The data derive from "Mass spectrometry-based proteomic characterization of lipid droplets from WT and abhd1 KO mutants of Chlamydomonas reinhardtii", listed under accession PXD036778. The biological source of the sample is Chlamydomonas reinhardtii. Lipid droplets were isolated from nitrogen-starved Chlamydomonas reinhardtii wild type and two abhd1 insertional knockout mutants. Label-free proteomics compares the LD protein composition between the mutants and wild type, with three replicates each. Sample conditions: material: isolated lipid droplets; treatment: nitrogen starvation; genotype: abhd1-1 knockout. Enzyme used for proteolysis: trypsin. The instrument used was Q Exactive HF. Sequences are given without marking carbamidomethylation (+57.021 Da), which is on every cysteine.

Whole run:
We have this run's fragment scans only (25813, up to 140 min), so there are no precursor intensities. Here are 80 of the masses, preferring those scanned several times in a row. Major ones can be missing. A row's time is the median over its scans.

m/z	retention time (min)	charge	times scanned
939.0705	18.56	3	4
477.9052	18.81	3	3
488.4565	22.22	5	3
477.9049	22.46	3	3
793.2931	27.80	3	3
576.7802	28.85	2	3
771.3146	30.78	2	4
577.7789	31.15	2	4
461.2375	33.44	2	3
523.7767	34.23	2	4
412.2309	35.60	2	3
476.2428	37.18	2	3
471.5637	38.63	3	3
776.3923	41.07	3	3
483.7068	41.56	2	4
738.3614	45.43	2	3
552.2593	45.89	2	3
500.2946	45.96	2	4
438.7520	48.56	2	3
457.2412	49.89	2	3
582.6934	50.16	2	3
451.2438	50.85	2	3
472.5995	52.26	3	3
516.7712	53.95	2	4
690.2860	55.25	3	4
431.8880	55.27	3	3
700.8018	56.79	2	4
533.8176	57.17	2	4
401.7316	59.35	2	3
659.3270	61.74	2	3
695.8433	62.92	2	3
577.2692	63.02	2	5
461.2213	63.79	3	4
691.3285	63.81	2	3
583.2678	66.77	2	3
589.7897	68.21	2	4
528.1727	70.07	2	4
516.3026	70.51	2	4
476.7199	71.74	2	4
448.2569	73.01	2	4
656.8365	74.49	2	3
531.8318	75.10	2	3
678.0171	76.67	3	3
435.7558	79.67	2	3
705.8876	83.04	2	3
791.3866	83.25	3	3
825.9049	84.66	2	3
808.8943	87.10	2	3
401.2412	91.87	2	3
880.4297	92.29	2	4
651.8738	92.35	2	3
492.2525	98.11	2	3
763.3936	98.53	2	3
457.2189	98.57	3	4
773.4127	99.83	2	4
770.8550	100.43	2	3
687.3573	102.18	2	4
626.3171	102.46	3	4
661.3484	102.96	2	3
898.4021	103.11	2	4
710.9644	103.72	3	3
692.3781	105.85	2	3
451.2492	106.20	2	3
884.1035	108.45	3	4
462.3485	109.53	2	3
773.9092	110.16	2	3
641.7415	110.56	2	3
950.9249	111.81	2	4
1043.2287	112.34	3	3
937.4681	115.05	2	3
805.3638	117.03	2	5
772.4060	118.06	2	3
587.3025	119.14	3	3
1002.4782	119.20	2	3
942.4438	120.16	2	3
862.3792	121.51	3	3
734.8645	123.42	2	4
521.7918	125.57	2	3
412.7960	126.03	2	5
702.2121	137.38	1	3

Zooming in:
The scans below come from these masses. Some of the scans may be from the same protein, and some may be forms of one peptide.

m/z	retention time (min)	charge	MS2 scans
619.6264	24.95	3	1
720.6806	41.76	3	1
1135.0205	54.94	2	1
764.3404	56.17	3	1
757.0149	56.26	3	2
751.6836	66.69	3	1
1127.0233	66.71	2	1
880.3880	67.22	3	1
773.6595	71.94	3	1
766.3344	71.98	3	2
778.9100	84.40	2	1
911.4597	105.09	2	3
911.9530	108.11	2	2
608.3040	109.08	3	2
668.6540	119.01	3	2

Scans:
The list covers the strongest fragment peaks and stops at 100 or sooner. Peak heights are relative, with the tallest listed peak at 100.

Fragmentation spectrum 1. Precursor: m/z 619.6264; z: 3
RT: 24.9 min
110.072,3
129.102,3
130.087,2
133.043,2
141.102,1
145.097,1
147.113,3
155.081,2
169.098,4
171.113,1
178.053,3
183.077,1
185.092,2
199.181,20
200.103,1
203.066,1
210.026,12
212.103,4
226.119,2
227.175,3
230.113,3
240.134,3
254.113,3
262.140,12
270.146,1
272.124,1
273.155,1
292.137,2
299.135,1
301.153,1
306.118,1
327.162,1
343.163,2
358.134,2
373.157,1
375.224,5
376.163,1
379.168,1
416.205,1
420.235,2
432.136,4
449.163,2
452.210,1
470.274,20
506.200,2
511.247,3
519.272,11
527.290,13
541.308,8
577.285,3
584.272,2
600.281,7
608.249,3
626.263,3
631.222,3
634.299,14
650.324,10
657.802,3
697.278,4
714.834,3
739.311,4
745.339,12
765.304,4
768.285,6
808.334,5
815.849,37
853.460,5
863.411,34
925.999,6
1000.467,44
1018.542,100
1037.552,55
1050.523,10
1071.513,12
Call: IISDNDQAHTQGSDIDK
Probability correct: 0.99
Protein: Mitochondrial cardiolipin hydrolase (CHLREDRAFT_190403, A8IW99)
Fragment annotation: 147.11 is y1, 262.14 is y2, 375.22 is y3, 577.29 is y5, 634.30 is y6, 863.41 is y8, 1000.47 is y9, 1071.51 is y10, 600.28 is y11^2, 657.80 is y12^2, 714.83 is y13^2, 815.85 is y15^2, 227.18 is b2, 129.10 is y1-H2O, 130.09 is y1-NH3, 745.34 is y7-NH3, 199.18 is a2, 358.13 is int(NDQ), 432.14 is int(SDND), 110.07 is imm(H)

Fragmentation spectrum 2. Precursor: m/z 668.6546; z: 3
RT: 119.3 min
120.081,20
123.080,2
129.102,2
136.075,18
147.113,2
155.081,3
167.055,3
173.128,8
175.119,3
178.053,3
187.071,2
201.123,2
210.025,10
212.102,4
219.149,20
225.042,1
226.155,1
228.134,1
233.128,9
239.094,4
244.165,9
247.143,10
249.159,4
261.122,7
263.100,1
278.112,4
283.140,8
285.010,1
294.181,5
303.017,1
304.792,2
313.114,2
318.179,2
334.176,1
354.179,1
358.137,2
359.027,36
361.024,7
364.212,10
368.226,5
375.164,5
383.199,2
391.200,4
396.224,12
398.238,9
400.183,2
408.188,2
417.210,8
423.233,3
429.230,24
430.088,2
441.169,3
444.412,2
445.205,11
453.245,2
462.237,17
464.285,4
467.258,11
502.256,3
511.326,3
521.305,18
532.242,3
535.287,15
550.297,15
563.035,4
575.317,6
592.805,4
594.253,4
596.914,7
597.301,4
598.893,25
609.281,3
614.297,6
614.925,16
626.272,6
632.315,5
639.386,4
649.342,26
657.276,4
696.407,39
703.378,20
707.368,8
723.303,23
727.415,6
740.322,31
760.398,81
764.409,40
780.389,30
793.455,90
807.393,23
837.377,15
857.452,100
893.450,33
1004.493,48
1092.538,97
Call: EGLYYNPYFPGGAIAM[Oxidation]PK
Probability correct: 0.99
Protein: Cytochrome c1 (cyc1, Q9FQ96)
Fragment annotation: 147.11 is y1, 244.17 is y2, 391.20 is y3, 462.24 is y4, 575.32 is y5, 703.38 is y7, 760.40 is y8, 857.45 is y9, 429.23 is y9^2, 187.07 is b2, 740.32 is b6, 837.38 is b7, 129.10 is y1-H2O, 226.16 is y2-H2O, 398.24 is y4-CH4SO, 511.33 is y5-CH4SO, 793.46 is y9-CH4SO, 445.21 is b4-H2O, 723.30 is b6-NH3, 212.10 is int(PGG), 283.14 is int(PGGA), 334.18 is int(GLY), 375.16 is int(YNP), 396.22 is int(PGGAI), 408.19 is int(PYF), 467.26 is int(PGGAIA), 120.08 is imm(F), 136.08 is imm(Y)

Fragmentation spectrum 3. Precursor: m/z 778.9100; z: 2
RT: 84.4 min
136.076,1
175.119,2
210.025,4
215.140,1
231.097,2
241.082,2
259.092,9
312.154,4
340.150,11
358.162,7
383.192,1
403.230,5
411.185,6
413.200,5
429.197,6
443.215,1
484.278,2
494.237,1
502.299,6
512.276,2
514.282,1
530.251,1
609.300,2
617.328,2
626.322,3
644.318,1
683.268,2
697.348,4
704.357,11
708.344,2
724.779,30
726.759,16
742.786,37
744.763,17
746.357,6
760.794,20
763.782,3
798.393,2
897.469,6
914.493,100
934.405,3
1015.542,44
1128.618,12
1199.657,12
Call: EEVALTPLSDVNAAK
Probability correct: 0.99
Protein: Mitochondrial cardiolipin hydrolase (CHLREDRAFT_190403, A8IW99)
Fragment annotation: 403.23 is y4, 502.30 is y5, 617.33 is y6, 704.36 is y7, 914.49 is y9, 1015.54 is y10, 1128.62 is y11, 1199.66 is y12, 259.09 is b2, 358.16 is b3, 429.20 is b4, 897.47 is y9-NH3, 241.08 is b2-H2O, 340.15 is b3-H2O, 411.19 is b4-H2O, 231.10 is a2, 215.14 is int(LT), 413.20 is int(PLSD)

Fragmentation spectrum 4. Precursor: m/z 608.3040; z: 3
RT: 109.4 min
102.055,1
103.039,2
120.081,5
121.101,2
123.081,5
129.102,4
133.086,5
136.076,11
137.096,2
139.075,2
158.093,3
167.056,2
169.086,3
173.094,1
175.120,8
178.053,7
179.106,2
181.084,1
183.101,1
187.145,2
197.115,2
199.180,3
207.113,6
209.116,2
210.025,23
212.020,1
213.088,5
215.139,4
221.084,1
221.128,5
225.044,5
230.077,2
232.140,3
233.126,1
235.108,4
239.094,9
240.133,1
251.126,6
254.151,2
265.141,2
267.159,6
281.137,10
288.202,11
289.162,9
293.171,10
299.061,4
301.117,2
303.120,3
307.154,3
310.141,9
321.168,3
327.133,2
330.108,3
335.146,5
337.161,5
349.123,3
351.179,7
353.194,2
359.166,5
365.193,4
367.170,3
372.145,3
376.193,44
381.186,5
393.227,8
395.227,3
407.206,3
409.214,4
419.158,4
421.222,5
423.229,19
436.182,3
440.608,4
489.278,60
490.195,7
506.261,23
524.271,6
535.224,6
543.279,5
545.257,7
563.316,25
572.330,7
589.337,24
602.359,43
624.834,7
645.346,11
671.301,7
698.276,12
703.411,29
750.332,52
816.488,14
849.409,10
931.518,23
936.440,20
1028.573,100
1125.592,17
Call: YAN[Deamidated]GGAYPPDLTLISGGR
Probability correct: 0.90
Protein: Cytochrome c1 (cyc1, Q9FQ96)
Fragment annotation: 175.12 is y1, 232.14 is y2, 289.16 is y3, 376.19 is y4, 489.28 is y5, 602.36 is y6, 703.41 is y7, 816.49 is y8, 931.52 is y9, 1028.57 is y10, 563.32 is y11^2, 235.11 is b2, 698.28 is b7, 158.09 is y1-NH3, 359.17 is y4-NH3, 293.17 is y6-NH3^2, 207.11 is a2, 187.15 is int(LT-CO), 213.09 is int(PD), 215.14 is int(LT), 230.08 is int(N[Deamidated]GG), 310.14 is int(PPD), 524.27 is int(PPDLT), 136.08 is imm(Y)

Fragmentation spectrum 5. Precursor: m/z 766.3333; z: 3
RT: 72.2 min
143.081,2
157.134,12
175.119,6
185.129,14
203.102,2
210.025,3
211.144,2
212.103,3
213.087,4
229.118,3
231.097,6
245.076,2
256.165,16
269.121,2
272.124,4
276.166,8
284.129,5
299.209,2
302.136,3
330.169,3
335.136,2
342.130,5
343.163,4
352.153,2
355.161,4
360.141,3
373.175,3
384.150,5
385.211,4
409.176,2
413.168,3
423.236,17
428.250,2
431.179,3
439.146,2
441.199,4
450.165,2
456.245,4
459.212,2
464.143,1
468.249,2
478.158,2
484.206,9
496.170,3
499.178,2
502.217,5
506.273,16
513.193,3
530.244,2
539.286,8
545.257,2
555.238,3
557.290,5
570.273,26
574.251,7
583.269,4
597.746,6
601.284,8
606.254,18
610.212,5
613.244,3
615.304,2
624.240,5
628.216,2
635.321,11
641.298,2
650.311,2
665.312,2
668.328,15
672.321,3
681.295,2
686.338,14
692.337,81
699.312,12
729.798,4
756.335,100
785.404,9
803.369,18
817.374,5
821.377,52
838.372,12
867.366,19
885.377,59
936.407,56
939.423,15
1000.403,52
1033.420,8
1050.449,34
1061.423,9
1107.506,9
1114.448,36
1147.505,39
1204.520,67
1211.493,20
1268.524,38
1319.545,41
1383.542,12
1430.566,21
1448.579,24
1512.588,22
Call: ALAAETEVEDGPNDEGEM[Oxidation]FTR
Probability correct: 0.99
Protein: Cytochrome c1 (cyc1, Q9FQ96)
Fragment annotation: 175.12 is y1, 276.17 is y2, 423.24 is y3, 570.27 is y4, 699.31 is y5, 756.34 is y6, 885.38 is y7, 1000.40 is y8, 1114.45 is y9, 1211.49 is y10, 606.25 is y10^2, 1268.52 is y11, 1383.54 is y12, 1512.59 is y13, 185.13 is b2, 256.17 is b3, 456.25 is b5, 557.29 is b6, 686.34 is b7, 785.40 is b8, 506.27 is y4-CH4SO, 692.34 is y6-CH4SO, 821.38 is y7-CH4SO, 867.37 is y7-H2O, 936.41 is y8-CH4SO, 1050.45 is y9-CH4SO, 1147.51 is y10-CH4SO, 574.25 is y10-CH4SO^2, 597.75 is y10-NH3^2, 1204.52 is y11-CH4SO, 1319.55 is y12-CH4SO, 539.29 is b6-H2O, 668.33 is b7-H2O, 157.13 is a2, 428.25 is a5, 143.08 is int(AA), 203.10 is int(ET-CO), 212.10 is int(PN), 213.09 is int(ET-H2O), 229.12 is int(EV), 231.10 is int(ET), 245.08 is int(ED), 272.12 is int(AAE), 302.14 is int(AET), 342.13 is int(ETE-H2O), 360.14 is int(ETE), 373.18 is int(AAET), 384.15 is int(DGPN), 385.21 is int(LAAE), 431.18 is int(AETE), 459.21 is int(ETEV), 513.19 is int(PNDEG)

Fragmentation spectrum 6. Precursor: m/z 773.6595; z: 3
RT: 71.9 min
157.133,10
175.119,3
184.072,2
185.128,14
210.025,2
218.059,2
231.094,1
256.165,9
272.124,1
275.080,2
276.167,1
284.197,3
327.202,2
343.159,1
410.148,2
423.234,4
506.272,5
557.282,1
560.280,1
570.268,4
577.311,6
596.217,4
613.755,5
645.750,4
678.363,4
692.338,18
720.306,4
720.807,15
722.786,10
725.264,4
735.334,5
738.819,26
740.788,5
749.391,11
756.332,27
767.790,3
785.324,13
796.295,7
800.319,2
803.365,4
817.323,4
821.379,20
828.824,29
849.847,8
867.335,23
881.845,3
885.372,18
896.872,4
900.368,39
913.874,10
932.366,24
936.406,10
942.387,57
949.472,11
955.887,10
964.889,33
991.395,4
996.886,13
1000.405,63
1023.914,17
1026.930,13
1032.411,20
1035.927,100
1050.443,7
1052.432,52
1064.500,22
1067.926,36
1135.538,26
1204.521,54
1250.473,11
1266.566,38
Against scan 5, the neutral mass is about 21.98 Da heavier. Recurring here: scan 5's b3, y1, y2, y3, y4, y6, y7 and y8.
Call: ALAAETEVEDGPNDEGEM[Oxidation]FTR with a sodium ion in place of a proton (+21.982 Da) (unlocalised)
Probability correct: 0.90
Protein: Cytochrome c1 (cyc1, Q9FQ96)
Fragment annotation: 175.12 is y1, 276.17 is y2, 423.23 is y3, 570.27 is y4, 756.33 is y6, 885.37 is y7, 1000.41 is y8, 767.79 is y13^2, 817.32 is y14^2, 881.85 is y15^2, 932.37 is y16^2, 996.89 is y17^2, 1032.41 is y18^2, 1067.93 is y19^2, 185.13 is b2, 256.17 is b3, 327.20 is b4, 506.27 is y4-CH4SO, 692.34 is y6-CH4SO, 821.38 is y7-CH4SO, 936.41 is y8-CH4SO, 1050.44 is y9-CH4SO, 1204.52 is y11-CH4SO, 785.32 is y14-CH4SO^2, 849.85 is y15-CH4SO^2, 900.37 is y16-CH4SO^2, 964.89 is y17-CH4SO^2, 1035.93 is y19-CH4SO^2, 157.13 is a2, 272.12 is int(AAE)

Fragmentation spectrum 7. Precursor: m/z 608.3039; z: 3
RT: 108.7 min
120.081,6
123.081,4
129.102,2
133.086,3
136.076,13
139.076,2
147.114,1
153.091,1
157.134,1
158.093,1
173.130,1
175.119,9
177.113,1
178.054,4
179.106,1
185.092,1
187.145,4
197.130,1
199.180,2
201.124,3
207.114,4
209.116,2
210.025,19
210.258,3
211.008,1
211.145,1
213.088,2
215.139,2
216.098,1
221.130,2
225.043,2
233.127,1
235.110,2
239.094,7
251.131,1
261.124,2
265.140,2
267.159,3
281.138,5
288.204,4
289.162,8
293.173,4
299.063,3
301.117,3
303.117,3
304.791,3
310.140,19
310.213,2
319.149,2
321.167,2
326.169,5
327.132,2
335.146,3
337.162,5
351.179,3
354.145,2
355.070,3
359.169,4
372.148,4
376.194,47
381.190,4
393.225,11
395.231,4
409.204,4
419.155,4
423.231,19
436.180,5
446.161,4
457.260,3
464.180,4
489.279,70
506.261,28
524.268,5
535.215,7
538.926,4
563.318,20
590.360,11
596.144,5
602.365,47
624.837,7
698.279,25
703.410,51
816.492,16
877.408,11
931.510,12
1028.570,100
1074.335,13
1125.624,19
Same precursor as scan 4. The peaks in common include scan 4's y3, y4, y5, y6, y7, y8, y10 and y11^2.
Call: YAN[Deamidated]GGAYPPDLTLISGGR
Probability correct: 0.95
Protein: Cytochrome c1 (cyc1, Q9FQ96)
Fragment annotation: 175.12 is y1, 289.16 is y3, 376.19 is y4, 489.28 is y5, 602.37 is y6, 703.41 is y7, 816.49 is y8, 1028.57 is y10, 1125.62 is y11, 563.32 is y11^2, 235.11 is b2, 464.18 is b5, 535.22 is b6, 698.28 is b7, 158.09 is y1-NH3, 359.17 is y4-NH3, 293.17 is y6-NH3^2, 457.26 is y9-H2O^2, 207.11 is a2, 436.18 is a5, 173.13 is int(IS-CO), 185.09 is int(PD-CO), 187.15 is int(LT-CO), 197.13 is int(LT-H2O), 201.12 is int(IS), 213.09 is int(PD), 215.14 is int(LT), 233.13 is int(YP-CO), 261.12 is int(YP), 301.12 is int(AN[Deamidated]GG), 310.14 is int(PPD), 326.17 is int(PDL), 524.27 is int(PPDLT), 136.08 is imm(Y)

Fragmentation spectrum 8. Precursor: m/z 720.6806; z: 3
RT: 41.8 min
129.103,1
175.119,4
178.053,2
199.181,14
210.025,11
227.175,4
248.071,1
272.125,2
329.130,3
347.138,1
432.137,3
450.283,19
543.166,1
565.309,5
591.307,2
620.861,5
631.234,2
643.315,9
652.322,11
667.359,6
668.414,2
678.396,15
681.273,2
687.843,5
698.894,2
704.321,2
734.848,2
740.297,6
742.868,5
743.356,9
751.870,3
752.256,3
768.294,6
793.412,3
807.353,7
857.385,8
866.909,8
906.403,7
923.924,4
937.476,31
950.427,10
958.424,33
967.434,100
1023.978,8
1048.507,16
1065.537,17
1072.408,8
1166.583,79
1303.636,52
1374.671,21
Against scan 1, the neutral mass is about 303.16 Da heavier. Recurring here: that scan's b2. Shifted by that mass: scan 1's y1 to 450.28 (y3 here), y2 to 565.31 (y4 here), y3 to 678.40 (y5 here), y6 to 937.48 (y8 here), y8 to 1166.58 (y10 here).
Call: IISDNDQAHTQGSDIDKFR
Probability correct: 0.99
Protein: Mitochondrial cardiolipin hydrolase (CHLREDRAFT_190403, A8IW99)
Fragment annotation: 175.12 is y1, 450.28 is y3, 565.31 is y4, 678.40 is y5, 793.41 is y6, 937.48 is y8, 1065.54 is y9, 1166.58 is y10, 1303.64 is y11, 652.32 is y11^2, 1374.67 is y12, 687.84 is y12^2, 751.87 is y13^2, 923.92 is y16^2, 967.43 is y17^2, 1023.98 is y18^2, 227.18 is b2, 1048.51 is y9-NH3, 643.32 is y11-H2O^2, 742.87 is y13-H2O^2, 743.36 is y13-NH3^2, 958.42 is y17-H2O^2, 199.18 is a2, 432.14 is int(SDND)

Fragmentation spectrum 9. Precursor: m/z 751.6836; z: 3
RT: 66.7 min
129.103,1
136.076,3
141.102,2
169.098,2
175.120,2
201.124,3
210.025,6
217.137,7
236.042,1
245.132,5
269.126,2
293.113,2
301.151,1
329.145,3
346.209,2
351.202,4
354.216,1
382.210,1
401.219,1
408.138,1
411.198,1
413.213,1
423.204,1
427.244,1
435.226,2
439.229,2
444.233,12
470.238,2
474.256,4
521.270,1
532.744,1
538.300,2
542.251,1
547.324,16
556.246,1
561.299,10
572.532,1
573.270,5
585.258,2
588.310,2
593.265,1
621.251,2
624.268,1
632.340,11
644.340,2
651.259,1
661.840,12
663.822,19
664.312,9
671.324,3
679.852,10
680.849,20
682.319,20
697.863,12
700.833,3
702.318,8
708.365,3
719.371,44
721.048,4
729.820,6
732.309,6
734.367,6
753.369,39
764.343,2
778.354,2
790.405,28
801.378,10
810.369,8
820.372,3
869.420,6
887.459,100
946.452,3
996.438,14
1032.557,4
Call: MLVDGGVEYEDGTPASASQQAK
Probability correct: 0.90
Protein: Cytochrome c1 (cyc1, Q9FQ96)
Fragment annotation: 346.21 is y3, 561.30 is y5, 632.34 is y6, 719.37 is y7, 790.41 is y8, 887.46 is y9, 444.23 is y9^2, 245.13 is b2, 573.27 is b6, 801.38 is b8, 129.10 is y1-H2O, 201.12 is y2-NH3, 435.23 is y9-H2O^2, 996.44 is y20-NH3^2, 217.14 is a2, 141.10 is int(PA-CO), 169.10 is int(PA), 293.11 is int(EY), 329.15 is int(VDGG), 408.14 is int(YED), 136.08 is imm(Y)

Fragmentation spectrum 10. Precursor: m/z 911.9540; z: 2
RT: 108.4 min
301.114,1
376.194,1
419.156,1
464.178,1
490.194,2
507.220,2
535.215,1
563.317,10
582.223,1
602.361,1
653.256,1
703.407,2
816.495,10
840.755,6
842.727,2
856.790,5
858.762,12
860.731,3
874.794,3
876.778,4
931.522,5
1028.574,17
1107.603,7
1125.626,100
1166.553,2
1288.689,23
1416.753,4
The same neutral mass as scan 4, at another charge. Recurring here: that scan's y4, y6, y7, y8, y9, y10 and y11^2.
Call: YAN[Deamidated]GGAYPPDLTLISGGR
Probability correct: 0.90
Protein: Cytochrome c1 (cyc1, Q9FQ96)
Fragment annotation: 376.19 is y4, 602.36 is y6, 703.41 is y7, 816.50 is y8, 931.52 is y9, 1028.57 is y10, 1125.63 is y11, 563.32 is y11^2, 1288.69 is y12, 1416.75 is y14, 464.18 is b5, 535.22 is b6, 507.22 is a6, 301.11 is int(AN[Deamidated]GG)

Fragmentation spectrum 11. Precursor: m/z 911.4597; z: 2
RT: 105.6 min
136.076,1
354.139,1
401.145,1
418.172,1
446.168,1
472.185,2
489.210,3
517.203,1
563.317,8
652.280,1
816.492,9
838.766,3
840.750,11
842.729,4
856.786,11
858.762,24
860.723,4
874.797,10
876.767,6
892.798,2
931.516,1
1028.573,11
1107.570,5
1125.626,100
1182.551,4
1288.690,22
Relative to scan 7, the neutral mass is about 0.99 Da lighter. The peaks in common include that scan's y8, y10, y11 and y11^2.
Call: YANGGAYPPDLTLISGGR
Probability correct: 0.90
Protein: Cytochrome c1 (cyc1, Q9FQ96)
Fragment annotation: 816.49 is y8, 931.52 is y9, 1028.57 is y10, 1125.63 is y11, 563.32 is y11^2, 1288.69 is y12, 446.17 is b5-NH3, 517.20 is b6-NH3, 136.08 is imm(Y)

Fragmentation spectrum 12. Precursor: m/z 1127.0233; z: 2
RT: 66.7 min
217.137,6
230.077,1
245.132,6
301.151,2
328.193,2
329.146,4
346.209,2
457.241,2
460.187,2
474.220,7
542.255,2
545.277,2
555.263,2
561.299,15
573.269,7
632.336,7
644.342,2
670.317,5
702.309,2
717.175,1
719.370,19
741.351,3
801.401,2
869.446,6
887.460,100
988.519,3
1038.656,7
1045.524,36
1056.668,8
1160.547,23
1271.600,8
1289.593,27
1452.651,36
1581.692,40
Same neutral mass as scan 9, at another charge and at about the same time. The peaks in common include that scan's b2, b6, y3, y5, y6, y7 and y9.
Call: MLVDGGVEYEDGTPASASQQAK
Probability correct: 0.99
Protein: Cytochrome c1 (cyc1, Q9FQ96)
Fragment annotation: 346.21 is y3, 561.30 is y5, 632.34 is y6, 719.37 is y7, 887.46 is y9, 988.52 is y10, 1045.52 is y11, 1160.55 is y12, 1289.59 is y13, 1452.65 is y14, 1581.69 is y15, 245.13 is b2, 573.27 is b6, 457.24 is y4-NH3, 869.45 is y9-H2O, 1271.60 is y13-H2O, 555.26 is b6-H2O, 217.14 is a2, 545.28 is a6, 230.08 is int(DGG), 329.15 is int(VDGG), 542.26 is int(PASASQ)

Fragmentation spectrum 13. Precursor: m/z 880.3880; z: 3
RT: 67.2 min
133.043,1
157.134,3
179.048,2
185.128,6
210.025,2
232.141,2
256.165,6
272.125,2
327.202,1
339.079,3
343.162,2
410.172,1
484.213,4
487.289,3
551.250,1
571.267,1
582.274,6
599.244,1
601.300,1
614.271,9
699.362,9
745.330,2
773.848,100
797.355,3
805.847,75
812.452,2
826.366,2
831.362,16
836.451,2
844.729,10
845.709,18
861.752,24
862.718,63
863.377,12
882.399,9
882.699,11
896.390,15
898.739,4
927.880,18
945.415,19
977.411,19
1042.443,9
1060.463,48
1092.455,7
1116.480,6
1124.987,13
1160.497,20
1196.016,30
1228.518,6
Relative to scan 6, the neutral mass is about 320.19 Da heavier. Shared peaks include that scan's b2, b3 and b4. Shifted by that mass, divided by the ion's charge: scan 6's y13^2 to 927.88 (y16^2 here), y14^2 to 977.41 (y17^2 here), y16^2 to 1092.46 (y19^2 here).
Call: ALAAETEVEDGPNDEGEM[Oxidation]FTREGR
Probability correct: 0.90
Protein: Cytochrome c1 (cyc1, Q9FQ96)
Fragment annotation: 232.14 is y2, 614.27 is y10^2, 805.85 is y14^2, 927.88 is y16^2, 977.41 is y17^2, 1092.46 is y19^2, 185.13 is b2, 256.17 is b3, 327.20 is b4, 601.30 is y5-NH3, 582.27 is y10-CH4SO^2, 773.85 is y14-CH4SO^2, 945.42 is y17-CH4SO^2, 1060.46 is y19-CH4SO^2, 157.13 is a2, 272.13 is int(AAE)

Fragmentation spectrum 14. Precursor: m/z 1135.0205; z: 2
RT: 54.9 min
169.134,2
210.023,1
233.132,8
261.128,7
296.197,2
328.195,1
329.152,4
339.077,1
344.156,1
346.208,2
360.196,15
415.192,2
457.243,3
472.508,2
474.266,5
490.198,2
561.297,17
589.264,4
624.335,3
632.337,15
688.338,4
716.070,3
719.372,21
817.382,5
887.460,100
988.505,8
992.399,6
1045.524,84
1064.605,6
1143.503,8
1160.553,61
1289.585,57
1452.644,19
Relative to scan 12, the neutral mass is about 15.99 Da heavier. Recurring here: scan 12's y6, y7, y9, y10, y11, y12, y13 and y14. Shifted by that mass: scan 12's b2 to 261.13, b6 to 589.26.
Call: M[Oxidation]LVDGGVEYEDGTPASASQQAK
Probability correct: 0.99
Protein: Cytochrome c1 (cyc1, Q9FQ96)
Fragment annotation: 346.21 is y3, 474.27 is y4, 561.30 is y5, 632.34 is y6, 719.37 is y7, 887.46 is y9, 988.51 is y10, 1045.52 is y11, 1160.55 is y12, 1289.59 is y13, 1452.64 is y14, 261.13 is b2, 360.20 is b3, 589.26 is b6, 688.34 is b7, 817.38 is b8, 328.20 is y3-H2O, 457.24 is y4-NH3, 296.20 is b3-CH4SO, 624.34 is b7-CH4SO, 233.13 is a2, 344.16 is int(SQQ), 415.19 is int(ASQQ)

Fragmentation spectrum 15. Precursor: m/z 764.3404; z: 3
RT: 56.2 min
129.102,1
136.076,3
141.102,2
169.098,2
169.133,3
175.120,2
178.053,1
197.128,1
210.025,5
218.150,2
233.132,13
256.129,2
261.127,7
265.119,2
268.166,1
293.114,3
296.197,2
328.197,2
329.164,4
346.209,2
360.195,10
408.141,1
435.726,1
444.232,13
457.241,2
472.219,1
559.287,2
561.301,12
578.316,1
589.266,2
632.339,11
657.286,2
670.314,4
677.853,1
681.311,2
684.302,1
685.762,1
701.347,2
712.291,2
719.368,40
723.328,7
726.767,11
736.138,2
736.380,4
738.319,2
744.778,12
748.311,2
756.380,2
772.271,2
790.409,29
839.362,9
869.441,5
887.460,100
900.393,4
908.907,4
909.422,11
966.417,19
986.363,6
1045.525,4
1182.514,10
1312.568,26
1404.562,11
Compared with scan 14, this peptide measures about 21.97 Da heavier. The peaks in common include scan 14's b3, b6, y3, y5, y6, y7, y9 and y11.
Call: M[Oxidation]LVDGGVEYEDGTPASASQQAK with a sodium ion in place of a proton (+21.982 Da) (unlocalised)
Probability correct: 0.90
Protein: Cytochrome c1 (cyc1, Q9FQ96)
Fragment annotation: 218.15 is y2, 346.21 is y3, 561.30 is y5, 632.34 is y6, 719.37 is y7, 790.41 is y8, 887.46 is y9, 444.23 is y9^2, 1045.53 is y11, 908.91 is y18^2, 966.42 is y19^2, 261.13 is b2, 360.20 is b3, 589.27 is b6, 1404.56 is b13, 129.10 is y1-H2O, 328.20 is y3-H2O, 457.24 is y4-NH3, 869.44 is y9-H2O, 900.39 is y18-NH3^2, 197.13 is b2-CH4SO, 296.20 is b3-CH4SO, 233.13 is a2, 141.10 is int(PA-CO), 169.10 is int(PA), 256.13 is int(GTP), 265.12 is int(EY-CO), 293.11 is int(EY), 136.08 is imm(Y)

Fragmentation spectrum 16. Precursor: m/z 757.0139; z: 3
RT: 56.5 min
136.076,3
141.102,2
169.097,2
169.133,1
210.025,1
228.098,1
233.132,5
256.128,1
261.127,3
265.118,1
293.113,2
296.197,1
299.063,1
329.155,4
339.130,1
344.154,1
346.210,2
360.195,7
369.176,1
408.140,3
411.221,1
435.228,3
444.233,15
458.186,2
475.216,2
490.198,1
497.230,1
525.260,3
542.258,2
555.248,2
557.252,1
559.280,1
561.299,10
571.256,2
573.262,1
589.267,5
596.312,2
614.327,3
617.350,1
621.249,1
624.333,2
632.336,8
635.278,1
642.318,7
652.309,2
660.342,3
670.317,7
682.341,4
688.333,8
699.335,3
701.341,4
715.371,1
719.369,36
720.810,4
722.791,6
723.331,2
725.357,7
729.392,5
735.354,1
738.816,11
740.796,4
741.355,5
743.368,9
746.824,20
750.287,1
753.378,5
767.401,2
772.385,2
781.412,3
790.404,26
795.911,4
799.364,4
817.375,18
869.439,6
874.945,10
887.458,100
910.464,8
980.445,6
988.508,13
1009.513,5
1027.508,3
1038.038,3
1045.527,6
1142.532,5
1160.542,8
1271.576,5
Same neutral mass as scan 14, in a different charge state, but 2 min later. Shared peaks include scan 14's b8, y3, y5, y6, y7, y9, y10 and y11.
Call: M[Oxidation]LVDGGVEYEDGTPASASQQAK
Probability correct: 0.99
Protein: Cytochrome c1 (cyc1, Q9FQ96)
Fragment annotation: 346.21 is y3, 561.30 is y5, 632.34 is y6, 719.37 is y7, 790.40 is y8, 887.46 is y9, 444.23 is y9^2, 988.51 is y10, 1045.53 is y11, 261.13 is b2, 360.20 is b3, 589.27 is b6, 688.33 is b7, 817.38 is b8, 980.45 is b9, 614.33 is y6-H2O, 869.44 is y9-H2O, 435.23 is y9-H2O^2, 1027.51 is y11-H2O, 1271.58 is y13-H2O, 296.20 is b3-CH4SO, 411.22 is b4-CH4SO, 571.26 is b6-H2O, 624.33 is b7-CH4SO, 670.32 is b7-H2O, 753.38 is b8-CH4SO, 799.36 is b8-H2O, 233.13 is a2, 660.34 is a7, 141.10 is int(PA-CO), 169.10 is int(PA), 256.13 is int(GTP), 265.12 is int(EY-CO), 293.11 is int(EY), 344.15 is int(SQQ), 408.14 is int(YED), 542.26 is int(PASASQ), 136.08 is imm(Y)

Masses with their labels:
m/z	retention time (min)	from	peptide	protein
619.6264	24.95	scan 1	IISDNDQAHTQGSDIDK	CHLREDRAFT_190403
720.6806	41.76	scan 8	IISDNDQAHTQGSDIDKFR	CHLREDRAFT_190403
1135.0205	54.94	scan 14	M[Oxidation]LVDGGVEYEDGTPASASQQAK	cyc1
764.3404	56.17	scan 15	M[Oxidation]LVDGGVEYEDGTPASASQQAK with a sodium ion in place of a proton (+21.982 Da) (unlocalised)	cyc1
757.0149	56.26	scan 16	M[Oxidation]LVDGGVEYEDGTPASASQQAK	cyc1
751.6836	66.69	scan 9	MLVDGGVEYEDGTPASASQQAK	cyc1
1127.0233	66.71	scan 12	MLVDGGVEYEDGTPASASQQAK	cyc1
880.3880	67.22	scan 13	ALAAETEVEDGPNDEGEM[Oxidation]FTREGR	cyc1
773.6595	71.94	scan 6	ALAAETEVEDGPNDEGEM[Oxidation]FTR with a sodium ion in place of a proton (+21.982 Da); the site is not settled	cyc1
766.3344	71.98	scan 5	ALAAETEVEDGPNDEGEM[Oxidation]FTR	cyc1
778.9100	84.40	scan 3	EEVALTPLSDVNAAK	CHLREDRAFT_190403
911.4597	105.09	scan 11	YANGGAYPPDLTLISGGR	cyc1
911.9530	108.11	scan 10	YAN[Deamidated]GGAYPPDLTLISGGR	cyc1
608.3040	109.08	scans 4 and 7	YAN[Deamidated]GGAYPPDLTLISGGR	cyc1
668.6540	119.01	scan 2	EGLYYNPYFPGGAIAM[Oxidation]PK	cyc1

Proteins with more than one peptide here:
- Scans 1, 3 and 8: 3 peptides of Mitochondrial cardiolipin hydrolase (CHLREDRAFT_190403, A8IW99). These scans cover residues 8-22 and 135-153 of its 223 residues.
- Scans 2, 4, 5, 6, 7, 9, 10, 11, 12, 13, 14, 15 and 16: 5 peptides of Cytochrome c1 (cyc1, Q9FQ96). These scans cover residues 136-159, 176-193 and 218-257 of its 314 residues.